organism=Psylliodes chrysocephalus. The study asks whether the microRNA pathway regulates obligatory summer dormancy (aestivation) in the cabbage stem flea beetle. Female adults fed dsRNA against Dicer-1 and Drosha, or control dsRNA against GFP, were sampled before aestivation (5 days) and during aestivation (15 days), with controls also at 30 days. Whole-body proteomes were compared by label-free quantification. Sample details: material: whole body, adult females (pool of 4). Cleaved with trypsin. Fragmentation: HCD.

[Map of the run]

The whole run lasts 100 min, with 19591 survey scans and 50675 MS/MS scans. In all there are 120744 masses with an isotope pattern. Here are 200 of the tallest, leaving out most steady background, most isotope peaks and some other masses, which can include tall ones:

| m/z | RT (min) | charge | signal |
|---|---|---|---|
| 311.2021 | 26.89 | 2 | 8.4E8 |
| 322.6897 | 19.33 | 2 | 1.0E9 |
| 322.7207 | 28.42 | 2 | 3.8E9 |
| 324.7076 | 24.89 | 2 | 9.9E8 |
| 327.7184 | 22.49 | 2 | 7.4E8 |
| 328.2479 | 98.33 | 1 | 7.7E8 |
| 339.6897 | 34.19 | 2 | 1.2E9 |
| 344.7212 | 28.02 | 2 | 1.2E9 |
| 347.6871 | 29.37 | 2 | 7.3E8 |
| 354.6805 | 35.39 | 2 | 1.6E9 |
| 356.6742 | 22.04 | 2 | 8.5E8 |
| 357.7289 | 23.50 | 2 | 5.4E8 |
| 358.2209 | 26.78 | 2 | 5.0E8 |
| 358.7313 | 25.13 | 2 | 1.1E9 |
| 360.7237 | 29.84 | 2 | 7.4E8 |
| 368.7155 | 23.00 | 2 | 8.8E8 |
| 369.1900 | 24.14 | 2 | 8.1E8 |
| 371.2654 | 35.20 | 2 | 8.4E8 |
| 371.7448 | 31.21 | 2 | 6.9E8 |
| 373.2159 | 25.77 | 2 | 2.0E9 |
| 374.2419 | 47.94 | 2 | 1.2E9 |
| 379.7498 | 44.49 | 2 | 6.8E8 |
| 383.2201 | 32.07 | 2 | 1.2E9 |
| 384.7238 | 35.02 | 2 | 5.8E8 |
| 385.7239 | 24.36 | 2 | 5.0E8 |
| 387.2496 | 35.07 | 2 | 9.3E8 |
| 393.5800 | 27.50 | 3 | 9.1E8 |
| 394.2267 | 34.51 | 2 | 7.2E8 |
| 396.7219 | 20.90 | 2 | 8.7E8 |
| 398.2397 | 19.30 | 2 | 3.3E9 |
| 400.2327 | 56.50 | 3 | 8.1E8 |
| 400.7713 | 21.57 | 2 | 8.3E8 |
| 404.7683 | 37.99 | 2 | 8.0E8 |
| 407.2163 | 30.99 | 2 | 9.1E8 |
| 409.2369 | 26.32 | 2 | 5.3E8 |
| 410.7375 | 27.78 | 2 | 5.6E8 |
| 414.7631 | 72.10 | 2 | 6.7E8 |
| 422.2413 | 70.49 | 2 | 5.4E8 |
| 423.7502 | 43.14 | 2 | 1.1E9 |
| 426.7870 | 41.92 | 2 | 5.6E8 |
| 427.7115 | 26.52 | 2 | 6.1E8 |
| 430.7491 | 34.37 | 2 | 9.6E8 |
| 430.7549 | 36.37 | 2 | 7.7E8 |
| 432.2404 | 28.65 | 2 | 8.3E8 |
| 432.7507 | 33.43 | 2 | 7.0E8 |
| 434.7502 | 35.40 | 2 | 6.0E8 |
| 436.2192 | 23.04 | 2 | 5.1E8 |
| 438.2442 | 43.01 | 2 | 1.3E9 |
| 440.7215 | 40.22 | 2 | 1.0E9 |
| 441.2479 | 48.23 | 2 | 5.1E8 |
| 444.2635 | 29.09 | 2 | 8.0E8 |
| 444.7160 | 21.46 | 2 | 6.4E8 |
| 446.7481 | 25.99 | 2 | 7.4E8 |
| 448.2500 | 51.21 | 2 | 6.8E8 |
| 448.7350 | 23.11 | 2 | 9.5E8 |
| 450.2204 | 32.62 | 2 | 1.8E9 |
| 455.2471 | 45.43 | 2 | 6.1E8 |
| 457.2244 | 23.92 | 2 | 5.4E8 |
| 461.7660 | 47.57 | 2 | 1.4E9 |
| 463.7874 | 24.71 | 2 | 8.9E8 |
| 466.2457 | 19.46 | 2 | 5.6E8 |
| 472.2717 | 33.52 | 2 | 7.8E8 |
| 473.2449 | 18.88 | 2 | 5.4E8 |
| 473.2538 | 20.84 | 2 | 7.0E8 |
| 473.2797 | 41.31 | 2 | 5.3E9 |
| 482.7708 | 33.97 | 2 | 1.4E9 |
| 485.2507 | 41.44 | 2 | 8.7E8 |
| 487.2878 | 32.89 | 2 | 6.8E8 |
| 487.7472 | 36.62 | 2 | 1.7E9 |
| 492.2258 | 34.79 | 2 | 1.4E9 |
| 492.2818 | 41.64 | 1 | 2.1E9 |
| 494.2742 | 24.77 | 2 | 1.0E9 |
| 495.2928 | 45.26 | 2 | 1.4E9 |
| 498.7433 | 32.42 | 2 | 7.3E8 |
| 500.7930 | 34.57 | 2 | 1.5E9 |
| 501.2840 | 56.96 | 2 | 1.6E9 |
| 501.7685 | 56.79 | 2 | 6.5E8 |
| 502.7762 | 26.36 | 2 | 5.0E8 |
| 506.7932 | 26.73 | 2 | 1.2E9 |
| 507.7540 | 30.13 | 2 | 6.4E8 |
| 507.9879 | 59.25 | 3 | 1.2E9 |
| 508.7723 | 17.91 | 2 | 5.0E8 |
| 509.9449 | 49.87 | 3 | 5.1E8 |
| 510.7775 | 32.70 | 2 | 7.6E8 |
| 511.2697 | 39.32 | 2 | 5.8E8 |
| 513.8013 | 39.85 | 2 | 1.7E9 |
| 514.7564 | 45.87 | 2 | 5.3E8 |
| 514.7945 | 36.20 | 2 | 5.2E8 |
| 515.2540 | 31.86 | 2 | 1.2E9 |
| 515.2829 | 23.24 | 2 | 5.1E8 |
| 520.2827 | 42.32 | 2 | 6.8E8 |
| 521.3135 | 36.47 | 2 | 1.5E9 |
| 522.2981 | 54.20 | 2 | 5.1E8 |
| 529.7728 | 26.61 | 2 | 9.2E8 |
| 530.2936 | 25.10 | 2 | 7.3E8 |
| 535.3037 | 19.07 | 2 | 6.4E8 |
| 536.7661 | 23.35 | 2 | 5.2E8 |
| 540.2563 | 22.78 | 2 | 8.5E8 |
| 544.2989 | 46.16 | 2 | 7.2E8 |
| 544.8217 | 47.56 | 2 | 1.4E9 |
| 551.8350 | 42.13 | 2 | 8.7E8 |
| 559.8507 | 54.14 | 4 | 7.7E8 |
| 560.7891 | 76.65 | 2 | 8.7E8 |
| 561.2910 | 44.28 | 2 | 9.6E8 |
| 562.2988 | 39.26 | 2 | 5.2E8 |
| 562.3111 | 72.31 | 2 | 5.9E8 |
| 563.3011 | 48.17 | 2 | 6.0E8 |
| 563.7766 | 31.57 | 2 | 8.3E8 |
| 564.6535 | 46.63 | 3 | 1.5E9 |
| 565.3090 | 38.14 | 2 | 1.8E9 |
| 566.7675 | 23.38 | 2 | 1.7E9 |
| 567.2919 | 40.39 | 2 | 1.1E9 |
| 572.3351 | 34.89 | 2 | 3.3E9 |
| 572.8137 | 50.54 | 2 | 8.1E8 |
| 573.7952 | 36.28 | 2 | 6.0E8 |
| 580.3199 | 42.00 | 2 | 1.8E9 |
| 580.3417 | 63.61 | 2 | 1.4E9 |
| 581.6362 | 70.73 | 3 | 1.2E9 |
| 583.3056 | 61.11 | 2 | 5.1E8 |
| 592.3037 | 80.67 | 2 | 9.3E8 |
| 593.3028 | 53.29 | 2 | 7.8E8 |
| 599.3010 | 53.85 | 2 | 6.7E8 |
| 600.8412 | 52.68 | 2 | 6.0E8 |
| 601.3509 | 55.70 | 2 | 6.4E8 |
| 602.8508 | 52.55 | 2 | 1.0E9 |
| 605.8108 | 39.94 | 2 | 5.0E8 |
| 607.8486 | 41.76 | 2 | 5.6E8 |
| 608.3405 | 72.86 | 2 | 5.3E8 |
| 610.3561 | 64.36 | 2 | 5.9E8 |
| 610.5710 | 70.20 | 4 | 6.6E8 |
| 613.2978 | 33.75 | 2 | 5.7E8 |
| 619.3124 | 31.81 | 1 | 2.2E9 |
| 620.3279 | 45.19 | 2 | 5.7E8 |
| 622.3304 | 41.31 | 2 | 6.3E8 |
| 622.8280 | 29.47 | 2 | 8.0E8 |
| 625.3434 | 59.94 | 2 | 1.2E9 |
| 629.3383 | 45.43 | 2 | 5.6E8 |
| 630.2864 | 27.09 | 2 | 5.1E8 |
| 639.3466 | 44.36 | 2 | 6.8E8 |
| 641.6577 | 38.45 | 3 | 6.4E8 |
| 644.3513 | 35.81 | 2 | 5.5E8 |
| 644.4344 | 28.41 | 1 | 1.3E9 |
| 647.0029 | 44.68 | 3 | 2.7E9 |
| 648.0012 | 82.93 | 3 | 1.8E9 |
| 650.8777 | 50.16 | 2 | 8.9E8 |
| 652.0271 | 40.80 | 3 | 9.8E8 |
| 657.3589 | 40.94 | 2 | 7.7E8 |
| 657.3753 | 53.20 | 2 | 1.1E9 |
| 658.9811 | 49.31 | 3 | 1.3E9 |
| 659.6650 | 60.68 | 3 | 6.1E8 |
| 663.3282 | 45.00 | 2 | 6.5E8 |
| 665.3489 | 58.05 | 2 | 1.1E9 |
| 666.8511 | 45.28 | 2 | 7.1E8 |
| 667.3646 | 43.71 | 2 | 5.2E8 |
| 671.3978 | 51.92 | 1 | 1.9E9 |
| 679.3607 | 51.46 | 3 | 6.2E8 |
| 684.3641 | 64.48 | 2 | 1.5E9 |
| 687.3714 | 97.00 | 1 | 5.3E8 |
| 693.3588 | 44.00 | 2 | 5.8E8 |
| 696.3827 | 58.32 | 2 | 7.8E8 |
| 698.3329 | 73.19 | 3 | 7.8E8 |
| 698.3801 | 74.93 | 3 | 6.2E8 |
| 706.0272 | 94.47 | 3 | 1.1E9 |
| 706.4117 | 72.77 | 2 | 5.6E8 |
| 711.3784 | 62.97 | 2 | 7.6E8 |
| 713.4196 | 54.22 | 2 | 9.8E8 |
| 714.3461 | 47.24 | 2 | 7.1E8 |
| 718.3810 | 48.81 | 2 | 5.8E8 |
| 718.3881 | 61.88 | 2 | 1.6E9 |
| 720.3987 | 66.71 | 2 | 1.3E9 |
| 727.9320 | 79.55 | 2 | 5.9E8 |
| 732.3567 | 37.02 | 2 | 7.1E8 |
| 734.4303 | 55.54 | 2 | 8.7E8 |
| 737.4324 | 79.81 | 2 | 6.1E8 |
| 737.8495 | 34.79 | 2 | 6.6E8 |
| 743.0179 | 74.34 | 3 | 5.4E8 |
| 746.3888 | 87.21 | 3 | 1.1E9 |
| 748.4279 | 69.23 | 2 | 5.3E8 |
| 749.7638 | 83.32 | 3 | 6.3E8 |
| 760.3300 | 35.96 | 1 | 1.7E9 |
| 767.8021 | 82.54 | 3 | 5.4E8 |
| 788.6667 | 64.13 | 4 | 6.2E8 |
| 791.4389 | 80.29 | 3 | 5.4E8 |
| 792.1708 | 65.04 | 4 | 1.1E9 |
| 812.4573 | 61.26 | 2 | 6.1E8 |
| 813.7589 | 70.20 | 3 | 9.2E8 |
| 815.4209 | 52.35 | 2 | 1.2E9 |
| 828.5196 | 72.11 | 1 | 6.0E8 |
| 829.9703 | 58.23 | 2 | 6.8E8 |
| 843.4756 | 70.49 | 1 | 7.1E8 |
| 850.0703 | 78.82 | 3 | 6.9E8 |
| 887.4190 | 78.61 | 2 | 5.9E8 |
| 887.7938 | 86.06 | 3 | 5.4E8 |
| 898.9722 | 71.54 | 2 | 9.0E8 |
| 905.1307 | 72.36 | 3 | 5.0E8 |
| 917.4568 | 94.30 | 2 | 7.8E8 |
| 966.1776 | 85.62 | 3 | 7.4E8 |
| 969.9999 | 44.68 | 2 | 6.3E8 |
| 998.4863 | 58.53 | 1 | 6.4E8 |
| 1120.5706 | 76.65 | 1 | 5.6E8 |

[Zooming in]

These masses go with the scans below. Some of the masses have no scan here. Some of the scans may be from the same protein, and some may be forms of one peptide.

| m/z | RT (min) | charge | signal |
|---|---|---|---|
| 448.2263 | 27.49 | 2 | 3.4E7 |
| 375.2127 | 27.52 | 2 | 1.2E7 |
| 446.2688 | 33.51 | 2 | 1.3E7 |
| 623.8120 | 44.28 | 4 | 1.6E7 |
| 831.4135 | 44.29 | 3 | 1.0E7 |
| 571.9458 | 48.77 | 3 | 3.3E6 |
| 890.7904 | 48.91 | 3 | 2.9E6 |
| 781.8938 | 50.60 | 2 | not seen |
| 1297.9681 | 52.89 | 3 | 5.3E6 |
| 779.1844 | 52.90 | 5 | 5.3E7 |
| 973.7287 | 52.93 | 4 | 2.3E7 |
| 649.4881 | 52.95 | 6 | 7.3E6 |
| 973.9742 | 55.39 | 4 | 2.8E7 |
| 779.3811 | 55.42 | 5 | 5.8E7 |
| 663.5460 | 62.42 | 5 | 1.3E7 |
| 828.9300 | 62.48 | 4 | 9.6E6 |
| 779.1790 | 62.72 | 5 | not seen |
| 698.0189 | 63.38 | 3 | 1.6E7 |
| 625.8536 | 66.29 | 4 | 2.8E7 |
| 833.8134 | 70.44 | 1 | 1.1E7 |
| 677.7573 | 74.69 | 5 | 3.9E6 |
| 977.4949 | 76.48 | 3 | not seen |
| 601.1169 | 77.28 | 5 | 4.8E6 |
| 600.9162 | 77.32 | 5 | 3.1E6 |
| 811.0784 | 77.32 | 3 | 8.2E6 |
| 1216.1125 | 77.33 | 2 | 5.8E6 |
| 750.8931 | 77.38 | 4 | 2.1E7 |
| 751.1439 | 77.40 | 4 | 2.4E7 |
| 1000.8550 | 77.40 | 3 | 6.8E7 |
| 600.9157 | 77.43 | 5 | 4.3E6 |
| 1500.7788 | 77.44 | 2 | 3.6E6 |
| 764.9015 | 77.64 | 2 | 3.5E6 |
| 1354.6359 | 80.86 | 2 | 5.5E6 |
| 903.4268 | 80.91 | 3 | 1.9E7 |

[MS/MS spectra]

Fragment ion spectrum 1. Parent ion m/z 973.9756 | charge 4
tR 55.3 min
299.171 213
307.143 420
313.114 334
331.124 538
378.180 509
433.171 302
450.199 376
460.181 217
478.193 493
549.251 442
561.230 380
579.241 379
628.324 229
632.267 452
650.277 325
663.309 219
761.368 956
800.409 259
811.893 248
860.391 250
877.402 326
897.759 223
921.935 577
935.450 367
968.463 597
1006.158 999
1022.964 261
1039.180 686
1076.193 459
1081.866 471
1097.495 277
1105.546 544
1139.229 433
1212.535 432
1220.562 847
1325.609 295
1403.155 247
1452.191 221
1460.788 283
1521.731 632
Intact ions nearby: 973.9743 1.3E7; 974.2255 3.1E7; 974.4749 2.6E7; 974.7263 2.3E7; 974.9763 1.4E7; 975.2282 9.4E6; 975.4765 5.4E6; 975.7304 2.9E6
Candidates:
1. GASDFTAQVIVLNHPGQISN[Deamidated]GYTPVLDC[Carbamidomethyl]HTAHIAC[Carbamidomethyl]K (95%)
Interpreted peaks: 307.14 = y2+, 378.18 = y3+, 628.32 = y5+, 800.41 = y7+, 1097.50 = y9+, 549.25 = y9++, 1212.54 = y10+, 1325.61 = y11+, 663.31 = y11++, 1521.73 = y13+, 761.37 = y13++, 811.89 = y14++, 921.94 = y16++, 1022.96 = y18++, 1220.56 = y22++, 897.76 = y24+++, 935.45 = y25+++, 1452.19 = y26++, 968.46 = y26+++, 1006.16 = y27+++, 1039.18 = y28+++, 1081.87 = y29+++, 1105.55 = y30+++, 1139.23 = y31+++, 331.12 = b4+, 478.19 = b5+, 579.24 = b6+, 650.28 = b7+, 877.40 = b9+, 313.11 = b4-H2O+, 460.18 = b5-H2O+, 561.23 = b6-H2O+, 632.27 = b7-H2O+, 450.20 = a5+, 299.17 = int AQV

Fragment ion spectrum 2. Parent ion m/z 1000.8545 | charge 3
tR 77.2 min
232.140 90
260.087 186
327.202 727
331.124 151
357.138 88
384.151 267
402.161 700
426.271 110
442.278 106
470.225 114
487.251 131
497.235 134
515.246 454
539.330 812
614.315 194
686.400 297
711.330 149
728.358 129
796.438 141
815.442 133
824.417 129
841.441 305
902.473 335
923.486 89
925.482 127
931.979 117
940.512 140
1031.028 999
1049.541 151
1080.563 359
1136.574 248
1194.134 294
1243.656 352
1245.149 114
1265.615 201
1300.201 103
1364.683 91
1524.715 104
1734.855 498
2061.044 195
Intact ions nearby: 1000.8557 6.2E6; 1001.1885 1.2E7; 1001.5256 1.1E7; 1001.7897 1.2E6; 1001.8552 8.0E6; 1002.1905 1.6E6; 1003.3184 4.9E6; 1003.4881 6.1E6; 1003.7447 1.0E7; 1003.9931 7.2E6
Candidates:
1. SGDAAIVNLVPTKPLC[Carbamidomethyl]VESFSEFPPLGR (99%)
Interpreted peaks: 232.14 = y2+, 442.28 = y4+, 539.33 = y5+, 686.40 = y6+, 815.44 = y7+, 902.47 = y8+, 1049.54 = y9+, 1136.57 = y10+, 1265.62 = y11+, 1364.68 = y12+, 1524.72 = y13+, 1734.86 = y15+, 931.98 = y16++, 2061.04 = y18+, 1031.03 = y18++, 1080.56 = y19++, 1194.13 = y21++, 1243.66 = y22++, 1300.20 = y23++, 260.09 = b3+, 331.12 = b4+, 402.16 = b5+, 515.25 = b6+, 614.32 = b7+, 728.36 = b8+, 841.44 = b9+, 940.51 = b10+, 384.15 = b5-H2O+, 497.24 = b6-H2O+, 711.33 = b8-NH3+, 824.42 = b9-NH3+, 923.49 = b10-NH3+, 487.25 = a6+, 327.20 = int IVN, 426.27 = int VNLV

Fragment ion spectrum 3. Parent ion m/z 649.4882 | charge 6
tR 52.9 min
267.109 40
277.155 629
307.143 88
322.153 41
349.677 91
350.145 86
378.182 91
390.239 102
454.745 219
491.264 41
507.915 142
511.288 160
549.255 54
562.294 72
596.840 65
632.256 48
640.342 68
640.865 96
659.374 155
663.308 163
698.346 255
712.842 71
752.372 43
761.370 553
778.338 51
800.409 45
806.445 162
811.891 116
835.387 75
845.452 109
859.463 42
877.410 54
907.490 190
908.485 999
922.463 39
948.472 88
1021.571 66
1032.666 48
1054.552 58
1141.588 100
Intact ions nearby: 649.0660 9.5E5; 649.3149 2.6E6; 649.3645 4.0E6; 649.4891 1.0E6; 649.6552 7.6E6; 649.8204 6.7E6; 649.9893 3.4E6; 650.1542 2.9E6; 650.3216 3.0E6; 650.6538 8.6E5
Compared with scan 1, the neutral mass is about 0.99 Da lighter. The peaks in common include that scan's b9+, y2+, y3+, y7+, y9++, y11++, y13++ and y14++.
Candidates:
1. GASDFTAQVIVLNHPGQISNGYTPVLDC[Carbamidomethyl]HTAHIAC[Carbamidomethyl]K (90%)
Interpreted peaks: 307.14 = y2+, 378.18 = y3+, 491.26 = y4+, 800.41 = y7+, 549.26 = y9++, 663.31 = y11++, 712.84 = y12++, 761.37 = y13++, 507.92 = y13+++, 811.89 = y14++, 778.34 = b8+, 877.41 = b9+, 752.37 = y13-H2O++
Likely co-fragmented peptide: GVSFTFGAEVVGK (2+), giving 659.37 = y7+, 806.45 = y8+, 907.49 = y9+, 1054.55 = y10+, 1141.59 = y11+

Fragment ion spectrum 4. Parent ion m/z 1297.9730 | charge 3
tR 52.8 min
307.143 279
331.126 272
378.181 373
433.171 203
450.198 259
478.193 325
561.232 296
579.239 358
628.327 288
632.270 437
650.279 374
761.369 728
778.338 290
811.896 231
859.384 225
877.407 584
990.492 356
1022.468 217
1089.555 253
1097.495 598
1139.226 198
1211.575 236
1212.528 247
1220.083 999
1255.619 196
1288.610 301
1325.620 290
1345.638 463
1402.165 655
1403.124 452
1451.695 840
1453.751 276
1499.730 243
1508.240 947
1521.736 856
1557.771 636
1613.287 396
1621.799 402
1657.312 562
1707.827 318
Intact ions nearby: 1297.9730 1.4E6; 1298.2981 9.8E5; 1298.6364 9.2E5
The same neutral mass as scan 3, at another charge and at about the same time. The peaks in common include that scan's b8+, b9+, y2+, y3+, y13++ and y14++.
Candidates:
1. GASDFTAQVIVLNHPGQISNGYTPVLDC[Carbamidomethyl]HTAHIAC[Carbamidomethyl]K (99%)
Interpreted peaks: 307.14 = y2+, 378.18 = y3+, 628.33 = y5+, 1097.50 = y9+, 1212.53 = y10+, 1325.62 = y11+, 1521.74 = y13+, 761.37 = y13++, 811.90 = y14++, 1022.47 = y18++, 1220.08 = y22++, 1288.61 = y23++, 1345.64 = y24++, 1402.17 = y25++, 1451.70 = y26++, 1508.24 = y27++, 1557.77 = y28++, 1621.80 = y29++, 1657.31 = y30++, 1707.83 = y31++, 331.13 = b4+, 478.19 = b5+, 579.24 = b6+, 650.28 = b7+, 778.34 = b8+, 877.41 = b9+, 990.49 = b10+, 1089.56 = b11+, 1453.75 = b14+, 1211.58 = y22-NH3++, 1499.73 = y27-NH3++, 1613.29 = y29-NH3++, 561.23 = b6-H2O+, 632.27 = b7-H2O+, 859.38 = b9-H2O+, 450.20 = a5+

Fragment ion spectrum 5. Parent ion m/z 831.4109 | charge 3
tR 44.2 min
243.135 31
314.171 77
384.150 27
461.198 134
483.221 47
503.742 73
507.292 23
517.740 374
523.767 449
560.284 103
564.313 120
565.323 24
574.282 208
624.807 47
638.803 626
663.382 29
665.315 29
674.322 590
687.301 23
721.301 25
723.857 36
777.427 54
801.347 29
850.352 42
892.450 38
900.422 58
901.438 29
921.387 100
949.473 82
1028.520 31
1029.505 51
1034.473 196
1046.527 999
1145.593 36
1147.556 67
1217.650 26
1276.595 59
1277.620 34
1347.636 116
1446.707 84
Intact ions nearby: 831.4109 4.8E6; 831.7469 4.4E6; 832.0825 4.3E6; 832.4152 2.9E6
Candidates:
1. SVEMHHEALIEAVPGDNVGFNVK (99%)
Interpreted peaks: 507.29 = y4+, 564.31 = y5+, 663.38 = y6+, 777.43 = y7+, 892.45 = y8+, 949.47 = y9+, 1046.53 = y10+, 523.77 = y10++, 1145.59 = y11+, 721.30 = b6+, 850.35 = b7+, 921.39 = b8+, 461.20 = b8++, 1034.47 = b9+, 517.74 = b9++, 1147.56 = b10+, 574.28 = b10++, 1276.60 = b11+, 638.80 = b11++, 1347.64 = b12+, 674.32 = b12++, 1446.71 = b13+, 723.86 = b13++, 1028.52 = y10-H2O+, 1029.51 = y10-NH3+, 665.32 = b12-H2O++, 243.14 = int IE, 314.17 = int EAL, 384.15 = int PGDN, 483.22 = int PGDNV

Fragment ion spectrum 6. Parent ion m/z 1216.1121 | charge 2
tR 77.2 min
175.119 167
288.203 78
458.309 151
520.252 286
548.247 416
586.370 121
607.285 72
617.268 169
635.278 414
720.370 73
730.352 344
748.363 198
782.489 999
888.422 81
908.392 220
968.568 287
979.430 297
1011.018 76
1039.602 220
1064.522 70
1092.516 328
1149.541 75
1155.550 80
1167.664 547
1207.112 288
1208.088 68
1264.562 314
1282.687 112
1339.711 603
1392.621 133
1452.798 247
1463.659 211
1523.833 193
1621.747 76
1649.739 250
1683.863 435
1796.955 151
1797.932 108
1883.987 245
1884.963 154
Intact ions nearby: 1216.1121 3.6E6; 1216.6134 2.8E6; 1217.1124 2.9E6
Candidates:
1. [Gln->pyro-Glu]-QIEGHSIC[Carbamidomethyl]ALGDGAAWPVQGLIR (99%)
Interpreted peaks: 175.12 = y1+, 288.20 = y2+, 458.31 = y4+, 586.37 = y5+, 782.49 = y7+, 968.57 = y8+, 1039.60 = y9+, 1167.66 = y11+, 1282.69 = y12+, 1339.71 = y13+, 1452.80 = y14+, 1523.83 = y15+, 1683.86 = y16+, 1796.96 = y17+, 1883.99 = y18+, 1011.02 = y19++, 548.25 = b5+, 635.28 = b6+, 748.36 = b7+, 908.39 = b8+, 979.43 = b9+, 1092.52 = b10+, 1149.54 = b11+, 1264.56 = b12+, 1392.62 = b14+, 1463.66 = b15+, 1649.74 = b16+, 617.27 = b6-H2O+, 730.35 = b7-H2O+, 520.25 = a5+, 607.29 = a6+, 720.37 = a7+, 1064.52 = a10+, 1621.75 = a16+, 1207.11 = precursor-H2O++

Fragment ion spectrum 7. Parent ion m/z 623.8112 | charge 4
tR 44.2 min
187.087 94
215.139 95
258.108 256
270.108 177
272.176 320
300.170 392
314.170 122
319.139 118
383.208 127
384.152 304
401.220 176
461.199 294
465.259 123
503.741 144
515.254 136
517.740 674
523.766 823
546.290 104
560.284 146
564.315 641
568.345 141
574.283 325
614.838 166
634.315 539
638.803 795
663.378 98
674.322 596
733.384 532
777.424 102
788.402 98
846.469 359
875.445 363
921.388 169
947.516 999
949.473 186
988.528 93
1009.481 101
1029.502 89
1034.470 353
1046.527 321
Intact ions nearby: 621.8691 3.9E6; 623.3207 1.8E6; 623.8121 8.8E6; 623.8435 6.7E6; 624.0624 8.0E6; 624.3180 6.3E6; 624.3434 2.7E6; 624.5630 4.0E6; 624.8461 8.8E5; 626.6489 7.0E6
Same neutral mass as scan 5, in a different charge state and at about the same time. The peaks in common include scan 5's b11++, b12++, y5+, y6+, y7+, y9+, y10+ and y10++.
Candidates:
1. SVEMHHEALIEAVPGDNVGFNVK (90%)
Interpreted peaks: 564.32 = y5+, 663.38 = y6+, 777.42 = y7+, 949.47 = y9+, 1046.53 = y10+, 523.77 = y10++, 921.39 = b8+, 461.20 = b8++, 1034.47 = b9+, 517.74 = b9++, 574.28 = b10++, 638.80 = b11++, 674.32 = b12++, 515.25 = b14+++, 1029.50 = y10-NH3+, 270.11 = int PGD, 314.17 = int EAL, 319.14 = int GFN, 384.15 = int PGDN
Likely co-fragmented peptide: LWTLVTEQTR (2+), giving 300.17 = b2+, 401.22 = b3+, 634.32 = y5+, 733.38 = y6+, 846.47 = y7+, 947.52 = y8+

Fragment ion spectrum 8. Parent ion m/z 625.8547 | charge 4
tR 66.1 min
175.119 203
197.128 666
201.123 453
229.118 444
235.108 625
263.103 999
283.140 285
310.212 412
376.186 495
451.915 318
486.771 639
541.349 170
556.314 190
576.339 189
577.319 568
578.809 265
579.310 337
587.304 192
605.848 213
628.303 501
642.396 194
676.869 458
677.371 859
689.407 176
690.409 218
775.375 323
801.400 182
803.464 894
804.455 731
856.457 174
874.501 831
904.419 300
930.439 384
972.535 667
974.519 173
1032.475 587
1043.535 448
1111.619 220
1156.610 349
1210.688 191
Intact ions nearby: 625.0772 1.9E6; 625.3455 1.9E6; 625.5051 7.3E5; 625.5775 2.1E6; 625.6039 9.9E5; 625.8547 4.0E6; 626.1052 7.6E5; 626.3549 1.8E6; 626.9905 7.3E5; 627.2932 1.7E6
Candidates:
1. VETGVLKPGMVVVFAPANITTEVK as its M+1 isotope (90%)
Interpreted peaks: 577.32 = y5+, 690.41 = y6+, 804.46 = y7+, 972.54 = y9+, 486.77 = y9++, 229.12 = b2+, 1111.62 = b11+, 556.31 = b11++, 1210.69 = b12+, 605.85 = b12++, 201.12 = a2+, 283.14 = int PAN

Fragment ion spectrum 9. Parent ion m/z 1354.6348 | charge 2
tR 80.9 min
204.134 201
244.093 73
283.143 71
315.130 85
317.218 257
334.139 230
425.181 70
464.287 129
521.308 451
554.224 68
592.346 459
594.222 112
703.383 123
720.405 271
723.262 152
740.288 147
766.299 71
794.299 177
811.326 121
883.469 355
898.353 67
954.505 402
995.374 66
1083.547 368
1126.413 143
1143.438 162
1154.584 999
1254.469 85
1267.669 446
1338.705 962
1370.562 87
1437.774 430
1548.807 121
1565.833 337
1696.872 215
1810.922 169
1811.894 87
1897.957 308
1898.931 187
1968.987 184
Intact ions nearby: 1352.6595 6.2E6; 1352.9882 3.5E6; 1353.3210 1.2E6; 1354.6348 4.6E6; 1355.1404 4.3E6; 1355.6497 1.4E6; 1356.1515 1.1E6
Candidates:
1. GEFYNEASNMQVAIAEAYQAGFLGK (99%)
Interpreted peaks: 204.13 = y2+, 317.22 = y3+, 464.29 = y4+, 521.31 = y5+, 592.35 = y6+, 720.41 = y7+, 883.47 = y8+, 954.51 = y9+, 1083.55 = y10+, 1154.58 = y11+, 1267.67 = y12+, 1338.71 = y13+, 1437.77 = y14+, 1565.83 = y15+, 1696.87 = y16+, 1810.92 = y17+, 1897.96 = y18+, 1968.99 = y19+, 334.14 = b3+, 740.29 = b6+, 811.33 = b7+, 898.35 = b8+, 1143.44 = b10+, 1370.56 = b12+, 703.38 = y7-NH3+, 1548.81 = y15-NH3+, 594.22 = b5-NH3+, 723.26 = b6-NH3+, 794.30 = b7-NH3+, 995.37 = b9-NH3+, 1126.41 = b10-NH3+, 1254.47 = b11-NH3+, 244.09 = int NE, 315.13 = int NEA, 425.18 = int FYN, 554.22 = int EFYN

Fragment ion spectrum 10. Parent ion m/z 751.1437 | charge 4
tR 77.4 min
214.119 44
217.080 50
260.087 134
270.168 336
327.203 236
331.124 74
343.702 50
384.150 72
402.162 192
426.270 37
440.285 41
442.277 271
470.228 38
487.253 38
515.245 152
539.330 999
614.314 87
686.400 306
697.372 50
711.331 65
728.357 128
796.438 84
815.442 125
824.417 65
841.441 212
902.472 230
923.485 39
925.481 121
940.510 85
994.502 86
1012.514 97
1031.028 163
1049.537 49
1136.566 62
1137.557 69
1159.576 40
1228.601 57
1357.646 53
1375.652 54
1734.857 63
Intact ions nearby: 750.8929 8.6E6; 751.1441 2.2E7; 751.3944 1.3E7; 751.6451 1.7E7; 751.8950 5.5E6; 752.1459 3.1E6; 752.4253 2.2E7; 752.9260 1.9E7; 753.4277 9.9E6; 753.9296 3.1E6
Candidates:
1. SGDAAIVNLVPTKPLC[Carbamidomethyl]VESFSEFPPLGR as its M+1 isotope (99%)
Interpreted peaks: 442.28 = y4+, 539.33 = y5+, 270.17 = y5++, 686.40 = y6+, 343.70 = y6++, 815.44 = y7+, 902.47 = y8+, 1049.54 = y9+, 1136.57 = y10+, 1734.86 = y15+, 1031.03 = y18++, 260.09 = b3+, 331.12 = b4+, 402.16 = b5+, 515.25 = b6+, 614.31 = b7+, 728.36 = b8+, 841.44 = b9+, 940.51 = b10+, 384.15 = b5-H2O+, 711.33 = b8-NH3+, 824.42 = b9-NH3+, 923.49 = b10-NH3+, 487.25 = a6+, 214.12 = int VN, 217.08 = int ES, 327.20 = int IVN, 426.27 = int VNLV, 440.29 = int IVNL, 697.37 = int PTKPLC[Carbamidomethyl]

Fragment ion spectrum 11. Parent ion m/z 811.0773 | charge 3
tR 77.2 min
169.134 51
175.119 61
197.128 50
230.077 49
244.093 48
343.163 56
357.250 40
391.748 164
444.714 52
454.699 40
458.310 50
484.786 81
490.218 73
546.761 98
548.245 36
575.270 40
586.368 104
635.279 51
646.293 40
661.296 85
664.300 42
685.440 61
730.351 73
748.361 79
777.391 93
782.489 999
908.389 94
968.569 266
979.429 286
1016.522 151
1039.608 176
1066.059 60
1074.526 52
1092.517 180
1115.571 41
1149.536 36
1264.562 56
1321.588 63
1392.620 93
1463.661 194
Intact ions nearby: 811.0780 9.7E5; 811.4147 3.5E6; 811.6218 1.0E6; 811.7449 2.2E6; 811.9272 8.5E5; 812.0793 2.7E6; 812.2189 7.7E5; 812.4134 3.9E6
The same neutral mass as scan 6, in a different charge state and at about the same time. Recurring here: that scan's b14+, b15+, y1+, y4+, y5+, y7+, y8+ and y9+.
Candidates:
1. [Gln->pyro-Glu]-QIEGHSIC[Carbamidomethyl]ALGDGAAWPVQGLIR (99%)
Interpreted peaks: 175.12 = y1+, 458.31 = y4+, 586.37 = y5+, 685.44 = y6+, 782.49 = y7+, 391.75 = y7++, 968.57 = y8+, 484.79 = y8++, 1039.61 = y9+, 548.25 = b5+, 635.28 = b6+, 748.36 = b7+, 908.39 = b8+, 454.70 = b8++, 979.43 = b9+, 490.22 = b9++, 1092.52 = b10+, 546.76 = b10++, 1149.54 = b11+, 575.27 = b11++, 1264.56 = b12+, 1321.59 = b13+, 661.30 = b13++, 1392.62 = b14+, 1463.66 = b15+, 730.35 = b7-H2O+, 197.13 = a2+, 230.08 = int GDG, 244.09 = int DGA, 343.16 = int LGDG

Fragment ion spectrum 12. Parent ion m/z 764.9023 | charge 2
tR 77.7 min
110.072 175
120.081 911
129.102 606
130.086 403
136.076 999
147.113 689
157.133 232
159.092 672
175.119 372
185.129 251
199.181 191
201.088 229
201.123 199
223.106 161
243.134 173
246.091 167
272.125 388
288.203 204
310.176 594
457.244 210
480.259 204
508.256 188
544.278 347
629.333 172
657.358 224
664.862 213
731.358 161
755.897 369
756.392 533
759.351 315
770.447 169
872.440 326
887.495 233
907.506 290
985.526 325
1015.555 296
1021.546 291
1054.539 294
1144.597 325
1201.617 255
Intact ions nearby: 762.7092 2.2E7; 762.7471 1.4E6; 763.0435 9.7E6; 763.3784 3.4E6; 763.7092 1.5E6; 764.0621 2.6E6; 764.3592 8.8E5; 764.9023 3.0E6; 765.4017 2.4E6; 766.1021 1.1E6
Candidates:
1. [Gln->pyro-Glu]-QPLWNHLLSFYK (99%)
Interpreted peaks: 147.11 = y1+, 310.18 = y2+, 457.24 = y3+, 544.28 = y4+, 657.36 = y5+, 770.45 = y6+, 907.51 = y7+, 1021.55 = y8+, 508.26 = b4+, 759.35 = b6+, 872.44 = b7+, 985.53 = b8+, 129.10 = y1-H2O+, 130.09 = y1-NH3+, 1054.54 = b9-H2O+, 1201.62 = b10-H2O+, 480.26 = a4+, 731.36 = a6+, 755.90 = precursor-H2O++, 756.39 = precursor-NH3++, 201.12 = int LS, 110.07 = imm. H, 120.08 = imm. F, 136.08 = imm. Y, 159.09 = imm. W

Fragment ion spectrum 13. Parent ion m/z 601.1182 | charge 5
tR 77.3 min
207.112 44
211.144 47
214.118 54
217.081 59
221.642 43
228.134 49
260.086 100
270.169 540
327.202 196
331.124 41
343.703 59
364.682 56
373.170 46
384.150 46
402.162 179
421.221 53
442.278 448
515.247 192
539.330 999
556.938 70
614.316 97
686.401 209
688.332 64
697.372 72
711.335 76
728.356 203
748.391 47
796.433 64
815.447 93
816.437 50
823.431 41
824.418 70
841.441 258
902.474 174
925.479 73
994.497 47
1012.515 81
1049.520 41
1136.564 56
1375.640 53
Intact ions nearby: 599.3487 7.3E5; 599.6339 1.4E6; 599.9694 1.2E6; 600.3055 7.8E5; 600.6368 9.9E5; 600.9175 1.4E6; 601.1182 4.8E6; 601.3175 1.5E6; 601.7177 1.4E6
Candidates:
1. SGDAAIVNLVPTKPLC[Carbamidomethyl]VESFSEFPPLGR as its M+1 isotope (90%)
Interpreted peaks: 442.28 = y4+, 221.64 = y4++, 539.33 = y5+, 270.17 = y5++, 686.40 = y6+, 343.70 = y6++, 815.45 = y7+, 902.47 = y8+, 1136.56 = y10+, 260.09 = b3+, 331.12 = b4+, 402.16 = b5+, 515.25 = b6+, 614.32 = b7+, 728.36 = b8+, 841.44 = b9+, 384.15 = b5-H2O+, 711.34 = b8-NH3+, 823.43 = b9-H2O+, 824.42 = b9-NH3+, 211.14 = int PL, 214.12 = int VN, 217.08 = int ES, 228.13 = int NL, 327.20 = int IVN, 697.37 = int PTKPLC[Carbamidomethyl]

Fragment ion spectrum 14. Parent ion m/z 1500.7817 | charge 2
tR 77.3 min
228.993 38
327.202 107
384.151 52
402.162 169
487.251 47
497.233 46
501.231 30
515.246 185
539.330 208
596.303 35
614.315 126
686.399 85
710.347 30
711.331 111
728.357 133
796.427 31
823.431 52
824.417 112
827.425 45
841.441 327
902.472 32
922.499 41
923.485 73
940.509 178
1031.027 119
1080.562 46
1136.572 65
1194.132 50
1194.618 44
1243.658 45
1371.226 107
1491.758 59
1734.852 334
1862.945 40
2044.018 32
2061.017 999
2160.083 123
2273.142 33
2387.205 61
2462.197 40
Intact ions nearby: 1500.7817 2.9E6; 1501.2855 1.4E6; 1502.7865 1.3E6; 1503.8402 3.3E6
The same neutral mass as scan 2, at another charge and at about the same time. The peaks in common include that scan's y6+, y8+, y10+, y15+, y18++, y19++, y21++ and y22++.
Candidates:
1. SGDAAIVNLVPTKPLC[Carbamidomethyl]VESFSEFPPLGR (90%)
Interpreted peaks: 539.33 = y5+, 686.40 = y6+, 902.47 = y8+, 1136.57 = y10+, 1734.85 = y15+, 1862.95 = y16+, 1031.03 = y18++, 1080.56 = y19++, 1194.13 = y21++, 1243.66 = y22++, 1371.23 = y25++, 402.16 = b5+, 515.25 = b6+, 614.32 = b7+, 728.36 = b8+, 841.44 = b9+, 940.51 = b10+, 2044.02 = y18-NH3+, 384.15 = b5-H2O+, 497.23 = b6-H2O+, 596.30 = b7-H2O+, 710.35 = b8-H2O+, 711.33 = b8-NH3+, 823.43 = b9-H2O+, 824.42 = b9-NH3+, 922.50 = b10-H2O+, 923.49 = b10-NH3+, 487.25 = a6+, 327.20 = int IVN

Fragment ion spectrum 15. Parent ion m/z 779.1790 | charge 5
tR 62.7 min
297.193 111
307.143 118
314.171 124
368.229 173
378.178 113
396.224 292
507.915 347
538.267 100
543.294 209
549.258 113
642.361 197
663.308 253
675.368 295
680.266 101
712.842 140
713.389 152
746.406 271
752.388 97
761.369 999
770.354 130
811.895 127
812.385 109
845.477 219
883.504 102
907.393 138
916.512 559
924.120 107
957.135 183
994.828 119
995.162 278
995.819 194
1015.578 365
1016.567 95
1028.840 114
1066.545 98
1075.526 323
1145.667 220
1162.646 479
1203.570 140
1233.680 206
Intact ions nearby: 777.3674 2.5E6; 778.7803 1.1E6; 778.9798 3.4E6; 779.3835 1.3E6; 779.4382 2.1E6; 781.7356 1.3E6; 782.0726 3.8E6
The same neutral mass as scan 3, at another charge, but 10 min later. Shared peaks include that scan's y2+, y3+, y9++, y11++, y12++, y13++, y13+++ and y14++.
Candidates:
1. GASDFTAQVIVLNHPGQISNGYTPVLDC[Carbamidomethyl]HTAHIAC[Carbamidomethyl]K (60%)
Interpreted peaks: 307.14 = y2+, 378.18 = y3+, 549.26 = y9++, 663.31 = y11++, 712.84 = y12++, 761.37 = y13++, 507.92 = y13+++, 811.90 = y14++
Likely co-fragmented peptide: GGPLAFVAVAGEGTALK (2+), giving 396.22 = b5+, 543.29 = b6+, 642.36 = b7+, 675.37 = y7+, 746.41 = y8+, 845.48 = y9+, 883.50 = b10+, 916.51 = y10+, 1015.58 = y11+, 1162.65 = y12+, 1233.68 = y13+

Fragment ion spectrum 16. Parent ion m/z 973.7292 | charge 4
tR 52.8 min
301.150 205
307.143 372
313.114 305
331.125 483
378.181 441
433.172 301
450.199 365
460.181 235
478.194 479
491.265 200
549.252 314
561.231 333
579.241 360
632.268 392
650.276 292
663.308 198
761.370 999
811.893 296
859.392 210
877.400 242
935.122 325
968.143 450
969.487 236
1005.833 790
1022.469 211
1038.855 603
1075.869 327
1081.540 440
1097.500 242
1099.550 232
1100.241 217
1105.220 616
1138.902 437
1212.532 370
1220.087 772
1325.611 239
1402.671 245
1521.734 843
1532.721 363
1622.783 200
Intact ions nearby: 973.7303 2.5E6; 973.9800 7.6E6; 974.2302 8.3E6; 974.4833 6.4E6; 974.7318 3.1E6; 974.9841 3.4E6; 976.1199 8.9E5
Same neutral mass as scan 3, at another charge and at about the same time. Recurring here: scan 3's b9+, y2+, y3+, y4+, y9++, y11++, y13++ and y14++.
Candidates:
1. GASDFTAQVIVLNHPGQISNGYTPVLDC[Carbamidomethyl]HTAHIAC[Carbamidomethyl]K (99%)
Interpreted peaks: 307.14 = y2+, 378.18 = y3+, 491.27 = y4+, 1097.50 = y9+, 549.25 = y9++, 1212.53 = y10+, 1325.61 = y11+, 663.31 = y11++, 1521.73 = y13+, 761.37 = y13++, 1622.78 = y14+, 811.89 = y14++, 1022.47 = y18++, 1220.09 = y22++, 935.12 = y25+++, 968.14 = y26+++, 1005.83 = y27+++, 1038.86 = y28+++, 1081.54 = y29+++, 1105.22 = y30+++, 1138.90 = y31+++, 331.13 = b4+, 478.19 = b5+, 579.24 = b6+, 650.28 = b7+, 877.40 = b9+, 313.11 = b4-H2O+, 460.18 = b5-H2O+, 561.23 = b6-H2O+, 632.27 = b7-H2O+, 859.39 = b9-H2O+, 450.20 = a5+, 301.15 = int TAQ

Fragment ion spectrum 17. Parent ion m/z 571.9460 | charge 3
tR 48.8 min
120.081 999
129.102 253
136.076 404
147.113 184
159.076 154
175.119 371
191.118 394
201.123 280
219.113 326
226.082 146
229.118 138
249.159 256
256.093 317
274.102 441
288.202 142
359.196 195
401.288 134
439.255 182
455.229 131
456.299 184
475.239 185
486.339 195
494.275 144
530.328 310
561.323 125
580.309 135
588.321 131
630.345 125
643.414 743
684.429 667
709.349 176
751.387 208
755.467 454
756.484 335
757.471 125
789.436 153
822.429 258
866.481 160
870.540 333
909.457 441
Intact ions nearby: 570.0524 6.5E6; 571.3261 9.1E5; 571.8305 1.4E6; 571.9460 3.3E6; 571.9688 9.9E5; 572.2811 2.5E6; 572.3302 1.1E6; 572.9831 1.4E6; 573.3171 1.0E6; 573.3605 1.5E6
Candidates:
1. FAVDDASVSAYIYHR (99%)
Interpreted peaks: 175.12 = y1+, 475.24 = y3+, 588.32 = y4+, 751.39 = y5+, 822.43 = y6+, 909.46 = y7+, 455.23 = y7++, 219.11 = b2+, 191.12 = a2+, 256.09 = int DAS-H2O, 274.10 = int DAS, 120.08 = imm. F, 136.08 = imm. Y
Likely co-fragmented peptide: SGQNILEIIR (2+), giving 288.20 = y2+, 401.29 = y3+, 530.33 = y4+, 643.41 = y5+, 870.54 = y7+

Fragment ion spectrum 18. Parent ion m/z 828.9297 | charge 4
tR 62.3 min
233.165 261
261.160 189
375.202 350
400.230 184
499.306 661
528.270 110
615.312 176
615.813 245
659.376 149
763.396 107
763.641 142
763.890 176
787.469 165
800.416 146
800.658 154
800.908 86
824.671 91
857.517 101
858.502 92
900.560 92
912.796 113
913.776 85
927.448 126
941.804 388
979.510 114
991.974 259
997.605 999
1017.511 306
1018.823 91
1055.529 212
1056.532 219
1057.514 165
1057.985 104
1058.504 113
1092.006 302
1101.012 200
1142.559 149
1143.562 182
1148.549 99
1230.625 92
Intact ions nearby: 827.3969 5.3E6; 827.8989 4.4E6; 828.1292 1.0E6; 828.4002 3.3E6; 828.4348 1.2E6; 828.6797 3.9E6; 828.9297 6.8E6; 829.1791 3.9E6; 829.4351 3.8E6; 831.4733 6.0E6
Candidates:
1. LFNISGHVNRPC[Carbamidomethyl]TVEEEMSIPLKELIER as its M+2 isotope (90%)
Interpreted peaks: 659.38 = y5+, 787.47 = y6+, 900.56 = y7+, 997.61 = y8+, 499.31 = y8++, 912.80 = y23+++, 941.80 = y24+++, 979.51 = y25+++, 1017.51 = y26+++, 763.40 = y26++++, 261.16 = b2+, 375.20 = b3+, 927.45 = b16++, 991.97 = b17++, 1101.01 = b19++, 615.31 = b6-NH3+, 1092.01 = b19-H2O++, 1148.55 = b20-H2O++, 233.17 = a2+, 763.64 = y26++++ 13C, 763.89 = y26++++ 13C2

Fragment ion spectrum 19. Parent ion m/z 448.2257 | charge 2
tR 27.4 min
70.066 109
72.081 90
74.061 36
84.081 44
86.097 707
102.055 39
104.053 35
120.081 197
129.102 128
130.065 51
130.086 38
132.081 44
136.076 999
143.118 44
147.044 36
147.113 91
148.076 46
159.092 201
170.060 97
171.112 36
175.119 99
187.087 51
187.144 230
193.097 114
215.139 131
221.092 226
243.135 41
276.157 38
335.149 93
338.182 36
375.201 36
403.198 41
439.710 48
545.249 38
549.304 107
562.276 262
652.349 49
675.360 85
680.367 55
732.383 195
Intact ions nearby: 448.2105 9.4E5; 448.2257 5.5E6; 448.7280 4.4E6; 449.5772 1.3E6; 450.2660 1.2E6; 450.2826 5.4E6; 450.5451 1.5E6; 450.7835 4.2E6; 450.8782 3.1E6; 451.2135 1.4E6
Candidates:
1. YGLQC[Carbamidomethyl]VR (70%)
Interpreted peaks: 175.12 = y1+, 562.28 = y4+, 675.36 = y5+, 338.18 = y5++, 732.38 = y6+, 221.09 = b2+, 545.25 = y4-NH3+, 193.10 = a2+, 439.71 = precursor-NH3++, 143.12 = int GL-CO, 171.11 = int GL, 72.08 = imm. V, 86.10 = imm. L/I, 136.08 = imm. Y

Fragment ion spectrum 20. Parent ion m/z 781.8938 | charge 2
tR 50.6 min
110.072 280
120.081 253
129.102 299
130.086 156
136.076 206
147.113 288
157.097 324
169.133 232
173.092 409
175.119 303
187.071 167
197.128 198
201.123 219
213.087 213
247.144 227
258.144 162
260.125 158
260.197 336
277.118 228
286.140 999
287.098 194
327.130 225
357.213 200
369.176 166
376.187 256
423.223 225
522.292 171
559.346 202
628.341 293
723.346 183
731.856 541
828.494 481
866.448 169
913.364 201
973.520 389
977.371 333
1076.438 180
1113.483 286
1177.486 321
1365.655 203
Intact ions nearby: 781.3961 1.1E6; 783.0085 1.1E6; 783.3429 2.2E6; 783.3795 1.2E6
Candidates:
1. VPDNYGEDIGIELK as its M+1 isotope (90%)
Interpreted peaks: 147.11 = y1+, 260.20 = y2+, 559.35 = y5+, 973.52 = y9+, 1365.66 = y12+, 731.86 = y13++, 197.13 = b2+, 129.10 = y1-H2O+, 130.09 = y1-NH3+, 723.35 = y13-NH3++, 169.13 = a2+, 286.14 = int DIG, 327.13 = int PDN, 136.08 = imm. Y

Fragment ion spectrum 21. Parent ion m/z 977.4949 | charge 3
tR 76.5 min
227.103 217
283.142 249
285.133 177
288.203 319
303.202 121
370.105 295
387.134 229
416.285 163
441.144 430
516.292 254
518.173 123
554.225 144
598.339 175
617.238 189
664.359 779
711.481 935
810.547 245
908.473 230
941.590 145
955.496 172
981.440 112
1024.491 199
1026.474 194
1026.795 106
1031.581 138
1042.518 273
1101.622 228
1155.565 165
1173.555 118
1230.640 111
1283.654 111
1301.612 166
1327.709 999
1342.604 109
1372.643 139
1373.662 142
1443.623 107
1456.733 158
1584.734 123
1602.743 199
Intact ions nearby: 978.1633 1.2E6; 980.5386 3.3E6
Candidates:
1. FHSILIDESMQATEPEC[Carbamidomethyl]MVPVVLGVK as its M+1 isotope (99%)
Interpreted peaks: 303.20 = y3+, 416.29 = y4+, 711.48 = y7+, 810.55 = y8+, 941.59 = y9+, 1101.62 = y10+, 1230.64 = y11+, 1327.71 = y12+, 664.36 = y12++, 1456.73 = y13+, 285.13 = b2+, 598.34 = b5+, 955.50 = b8+, 1042.52 = b9+, 1173.56 = b10+, 1301.61 = b11+, 1372.64 = b12+, 1602.74 = b14+, 1024.49 = b9-H2O+, 1155.57 = b10-H2O+, 1584.73 = b14-H2O+, 227.10 = int EP, 387.13 = int PEC[Carbamidomethyl], 518.17 = int PEC[Carbamidomethyl]M, 617.24 = int PEC[Carbamidomethyl]MV

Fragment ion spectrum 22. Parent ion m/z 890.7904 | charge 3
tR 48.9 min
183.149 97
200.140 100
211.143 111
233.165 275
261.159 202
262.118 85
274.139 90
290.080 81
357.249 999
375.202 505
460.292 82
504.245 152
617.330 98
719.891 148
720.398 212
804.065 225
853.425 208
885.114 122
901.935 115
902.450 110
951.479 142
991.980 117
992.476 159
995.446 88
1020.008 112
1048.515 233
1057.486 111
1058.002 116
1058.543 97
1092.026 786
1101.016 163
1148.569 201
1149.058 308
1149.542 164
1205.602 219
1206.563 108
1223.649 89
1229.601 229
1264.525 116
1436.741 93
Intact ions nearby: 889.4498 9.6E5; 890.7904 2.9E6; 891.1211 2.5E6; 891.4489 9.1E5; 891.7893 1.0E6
Candidates:
1. LFNISGHVNRPC[Carbamidomethyl]TVEEEMSIPLK (90%)
Interpreted peaks: 357.25 = y3+, 901.94 = y15++, 951.48 = y16++, 1020.01 = y17++, 1048.52 = y18++, 1092.03 = y19++, 1148.57 = y20++, 1205.60 = y21++, 804.07 = y21+++, 261.16 = b2+, 375.20 = b3+, 991.98 = b17++, 1057.49 = b18++, 1101.02 = b19++, 1149.06 = b20-NH3++, 233.17 = a2+, 885.11 = precursor-NH3+++, 183.15 = int IP-CO, 211.14 = int IP, 262.12 = int FN, 992.48 = b17++ 13C

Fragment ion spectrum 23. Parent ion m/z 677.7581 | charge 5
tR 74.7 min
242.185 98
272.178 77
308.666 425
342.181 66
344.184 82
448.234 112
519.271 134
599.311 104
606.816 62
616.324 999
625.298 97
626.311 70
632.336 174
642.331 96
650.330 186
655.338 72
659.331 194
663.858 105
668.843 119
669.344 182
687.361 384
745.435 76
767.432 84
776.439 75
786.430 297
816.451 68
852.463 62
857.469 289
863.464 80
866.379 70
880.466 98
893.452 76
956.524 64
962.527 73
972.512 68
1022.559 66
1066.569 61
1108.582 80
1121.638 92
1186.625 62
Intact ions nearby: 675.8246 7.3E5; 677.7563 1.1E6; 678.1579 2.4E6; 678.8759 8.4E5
Candidates:
1. LKPPFPADVGVFGC[Carbamidomethyl]PTTVTNVETVAVAPAIC[Carbamidomethyl]R as its M+1 isotope (85%)
Interpreted peaks: 448.23 = y3+, 519.27 = y4+, 616.32 = y5+, 308.67 = y5++, 687.36 = y6+, 344.18 = y6++, 786.43 = y7+, 857.47 = y8+, 1186.63 = y11+, 242.19 = b2+, 1022.56 = b10+, 1121.64 = b11+, 342.18 = int PPF, 625.30 = int PPFPAD

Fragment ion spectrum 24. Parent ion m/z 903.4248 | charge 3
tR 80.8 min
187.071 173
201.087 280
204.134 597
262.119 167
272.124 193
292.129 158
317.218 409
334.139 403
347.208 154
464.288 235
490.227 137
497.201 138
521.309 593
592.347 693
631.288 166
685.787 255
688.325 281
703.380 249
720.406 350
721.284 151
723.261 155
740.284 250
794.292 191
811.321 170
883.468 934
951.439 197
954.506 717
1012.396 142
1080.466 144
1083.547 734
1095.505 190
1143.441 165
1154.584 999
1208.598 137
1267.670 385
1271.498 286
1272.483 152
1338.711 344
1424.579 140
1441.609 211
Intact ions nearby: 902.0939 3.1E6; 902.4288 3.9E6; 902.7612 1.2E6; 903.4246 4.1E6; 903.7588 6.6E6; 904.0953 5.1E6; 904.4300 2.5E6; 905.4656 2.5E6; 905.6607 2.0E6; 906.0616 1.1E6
The same neutral mass as scan 9, at another charge and at about the same time. The peaks in common include that scan's y6+, y7+, y8+, y9+, y10+, y11+, y12+ and y13+.
Candidates:
1. GEFYNEASNMQVAIAEAYQAGFLGK (99%)
Interpreted peaks: 204.13 = y2+, 317.22 = y3+, 464.29 = y4+, 521.31 = y5+, 592.35 = y6+, 720.41 = y7+, 883.47 = y8+, 954.51 = y9+, 1083.55 = y10+, 1154.58 = y11+, 1267.67 = y12+, 1338.71 = y13+, 187.07 = b2+, 334.14 = b3+, 497.20 = b4+, 740.28 = b6+, 811.32 = b7+, 1012.40 = b9+, 1143.44 = b10+, 1271.50 = b11+, 1441.61 = b13+, 703.38 = y7-NH3+, 723.26 = b6-NH3+, 794.29 = b7-NH3+, 1424.58 = b13-NH3+, 201.09 = int EA, 272.12 = int AEA, 292.13 = int YQ
Likely co-fragmented peptide: FGGIDIVINNASAIILSGTGETEMKR (3+), giving 262.12 = b3+, 490.23 = b5+, 1095.51 = y10+, 1208.60 = y11+

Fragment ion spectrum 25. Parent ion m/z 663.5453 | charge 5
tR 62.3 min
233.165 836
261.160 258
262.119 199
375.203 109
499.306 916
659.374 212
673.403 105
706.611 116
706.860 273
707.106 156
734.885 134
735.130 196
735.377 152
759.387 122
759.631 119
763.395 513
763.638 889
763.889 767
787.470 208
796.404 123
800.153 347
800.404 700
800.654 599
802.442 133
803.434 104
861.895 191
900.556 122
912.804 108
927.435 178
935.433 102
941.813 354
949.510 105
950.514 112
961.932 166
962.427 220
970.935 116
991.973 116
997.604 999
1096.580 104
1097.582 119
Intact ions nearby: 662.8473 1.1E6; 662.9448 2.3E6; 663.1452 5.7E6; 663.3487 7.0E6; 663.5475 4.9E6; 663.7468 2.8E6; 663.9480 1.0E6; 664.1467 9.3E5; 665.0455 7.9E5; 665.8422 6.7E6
Candidates:
1. LFNISGHVNRPC[Carbamidomethyl]TVEEEMSIPLKELIER as its M+3 isotope (90%)
Interpreted peaks: 659.37 = y5+, 787.47 = y6+, 900.56 = y7+, 997.60 = y8+, 499.31 = y8++, 912.80 = y23+++, 941.81 = y24+++, 261.16 = b2+, 375.20 = b3+, 991.97 = b17++, 949.51 = y16-H2O++, 233.17 = a2+

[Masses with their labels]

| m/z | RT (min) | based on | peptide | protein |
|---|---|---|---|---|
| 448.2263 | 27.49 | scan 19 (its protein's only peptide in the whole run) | YGLQC[Carbamidomethyl]VR (uncertain) | C3H1-type domain-containing protein (A0A9P0G8R4), if the peptide is right (rests on one peptide) |
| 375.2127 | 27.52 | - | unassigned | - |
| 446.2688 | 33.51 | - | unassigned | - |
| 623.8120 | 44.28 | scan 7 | SVEMHHEALIEAVPGDNVGFNVK | Elongation factor 1-alpha (A0A9P0CKU5) |
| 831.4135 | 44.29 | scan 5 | SVEMHHEALIEAVPGDNVGFNVK | Elongation factor 1-alpha (A0A9P0CKU5) |
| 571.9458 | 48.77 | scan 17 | FAVDDASVSAYIYHR | DNA helicase (A0A9P0D4X0) |
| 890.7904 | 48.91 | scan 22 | LFNISGHVNRPC[Carbamidomethyl]TVEEEMSIPLK | NADH dehydrogenase [ubiquinone] flavoprotein 1, mitochondrial (A0A9P0GCY7) |
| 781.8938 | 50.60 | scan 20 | VPDNYGEDIGIELK as its M+1 isotope | DNA helicase (A0A9P0D4X0) |
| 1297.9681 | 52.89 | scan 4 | GASDFTAQVIVLNHPGQISNGYTPVLDC[Carbamidomethyl]HTAHIAC[Carbamidomethyl]K | Elongation factor 1-alpha (A0A9P0CKU5) |
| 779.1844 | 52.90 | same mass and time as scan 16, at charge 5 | GASDFTAQVIVLNHPGQISNGYTPVLDC[Carbamidomethyl]HTAHIAC[Carbamidomethyl]K | Elongation factor 1-alpha (A0A9P0CKU5) |
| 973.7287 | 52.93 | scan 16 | GASDFTAQVIVLNHPGQISNGYTPVLDC[Carbamidomethyl]HTAHIAC[Carbamidomethyl]K | Elongation factor 1-alpha (A0A9P0CKU5) |
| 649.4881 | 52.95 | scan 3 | GASDFTAQVIVLNHPGQISNGYTPVLDC[Carbamidomethyl]HTAHIAC[Carbamidomethyl]K | Elongation factor 1-alpha (A0A9P0CKU5) |
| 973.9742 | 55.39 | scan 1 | GASDFTAQVIVLNHPGQISN[Deamidated]GYTPVLDC[Carbamidomethyl]HTAHIAC[Carbamidomethyl]K | Elongation factor 1-alpha (A0A9P0CKU5) |
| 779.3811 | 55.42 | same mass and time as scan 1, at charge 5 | GASDFTAQVIVLNHPGQISN[Deamidated]GYTPVLDC[Carbamidomethyl]HTAHIAC[Carbamidomethyl]K | Elongation factor 1-alpha (A0A9P0CKU5) |
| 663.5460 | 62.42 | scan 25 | LFNISGHVNRPC[Carbamidomethyl]TVEEEMSIPLKELIER as its M+3 isotope | NADH dehydrogenase [ubiquinone] flavoprotein 1, mitochondrial (A0A9P0GCY7) |
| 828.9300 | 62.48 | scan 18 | LFNISGHVNRPC[Carbamidomethyl]TVEEEMSIPLKELIER as its M+2 isotope | NADH dehydrogenase [ubiquinone] flavoprotein 1, mitochondrial (A0A9P0GCY7) |
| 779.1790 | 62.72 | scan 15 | GASDFTAQVIVLNHPGQISNGYTPVLDC[Carbamidomethyl]HTAHIAC[Carbamidomethyl]K (uncertain) | Elongation factor 1-alpha (A0A9P0CKU5), if the peptide is right |
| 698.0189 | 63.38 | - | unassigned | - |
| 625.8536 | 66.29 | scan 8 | VETGVLKPGMVVVFAPANITTEVK as its M+1 isotope | Elongation factor 1-alpha (A0A9P0CKU5) |
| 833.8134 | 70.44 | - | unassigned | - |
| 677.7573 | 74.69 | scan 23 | LKPPFPADVGVFGC[Carbamidomethyl]PTTVTNVETVAVAPAIC[Carbamidomethyl]R as its M+1 isotope | NADH dehydrogenase [ubiquinone] flavoprotein 1, mitochondrial (A0A9P0GCY7) |
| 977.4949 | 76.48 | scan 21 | FHSILIDESMQATEPEC[Carbamidomethyl]MVPVVLGVK as its M+1 isotope | DNA helicase (A0A9P0D4X0) |
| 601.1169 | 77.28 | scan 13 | SGDAAIVNLVPTKPLC[Carbamidomethyl]VESFSEFPPLGR as its M+1 isotope | Elongation factor 1-alpha (A0A9P0CKU5) |
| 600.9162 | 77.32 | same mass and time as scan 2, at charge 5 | SGDAAIVNLVPTKPLC[Carbamidomethyl]VESFSEFPPLGR | Elongation factor 1-alpha (A0A9P0CKU5) |
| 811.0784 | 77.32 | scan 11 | [Gln->pyro-Glu]-QIEGHSIC[Carbamidomethyl]ALGDGAAWPVQGLIR | NADH dehydrogenase [ubiquinone] flavoprotein 1, mitochondrial (A0A9P0GCY7) |
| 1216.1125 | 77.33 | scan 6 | [Gln->pyro-Glu]-QIEGHSIC[Carbamidomethyl]ALGDGAAWPVQGLIR | NADH dehydrogenase [ubiquinone] flavoprotein 1, mitochondrial (A0A9P0GCY7) |
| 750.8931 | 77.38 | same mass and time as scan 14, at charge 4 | SGDAAIVNLVPTKPLC[Carbamidomethyl]VESFSEFPPLGR | Elongation factor 1-alpha (A0A9P0CKU5) |
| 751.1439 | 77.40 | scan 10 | SGDAAIVNLVPTKPLC[Carbamidomethyl]VESFSEFPPLGR as its M+1 isotope | Elongation factor 1-alpha (A0A9P0CKU5) |
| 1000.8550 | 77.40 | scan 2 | SGDAAIVNLVPTKPLC[Carbamidomethyl]VESFSEFPPLGR | Elongation factor 1-alpha (A0A9P0CKU5) |
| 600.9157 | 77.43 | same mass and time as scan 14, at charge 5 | SGDAAIVNLVPTKPLC[Carbamidomethyl]VESFSEFPPLGR | Elongation factor 1-alpha (A0A9P0CKU5) |
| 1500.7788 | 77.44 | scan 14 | SGDAAIVNLVPTKPLC[Carbamidomethyl]VESFSEFPPLGR | Elongation factor 1-alpha (A0A9P0CKU5) |
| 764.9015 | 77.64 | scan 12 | [Gln->pyro-Glu]-QPLWNHLLSFYK | DNA helicase (A0A9P0D4X0) |
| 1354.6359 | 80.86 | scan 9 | GEFYNEASNMQVAIAEAYQAGFLGK | NADH dehydrogenase [ubiquinone] flavoprotein 1, mitochondrial (A0A9P0GCY7) |
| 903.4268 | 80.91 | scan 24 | GEFYNEASNMQVAIAEAYQAGFLGK | NADH dehydrogenase [ubiquinone] flavoprotein 1, mitochondrial (A0A9P0GCY7) |

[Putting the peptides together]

- Scans 1, 2, 3, 4, 5, 7, 8, 10, 13, 14 and 16: 4 peptides of Elongation factor 1-alpha (PSYICH_LOCUS4170, A0A9P0CKU5). These scans cover residues 267-313, 336-371 and 396-423 of its 462 residues. Scan 15 may belong here too.
- Scans 6, 9, 11, 18, 22, 23, 24 and 25: 5 peptides of NADH dehydrogenase [ubiquinone] flavoprotein 1, mitochondrial (PSYICH_LOCUS5949, A0A9P0GCY7). These scans cover residues 175-199, 240-271, 290-317 and 433-455 of its 475 residues.
- Scans 12, 17, 20 and 21: 4 peptides of DNA helicase (PSYICH_LOCUS12011, A0A9P0D4X0). These scans cover residues 360-373, 407-421, 607-632 and 859-870 of its 1100 residues.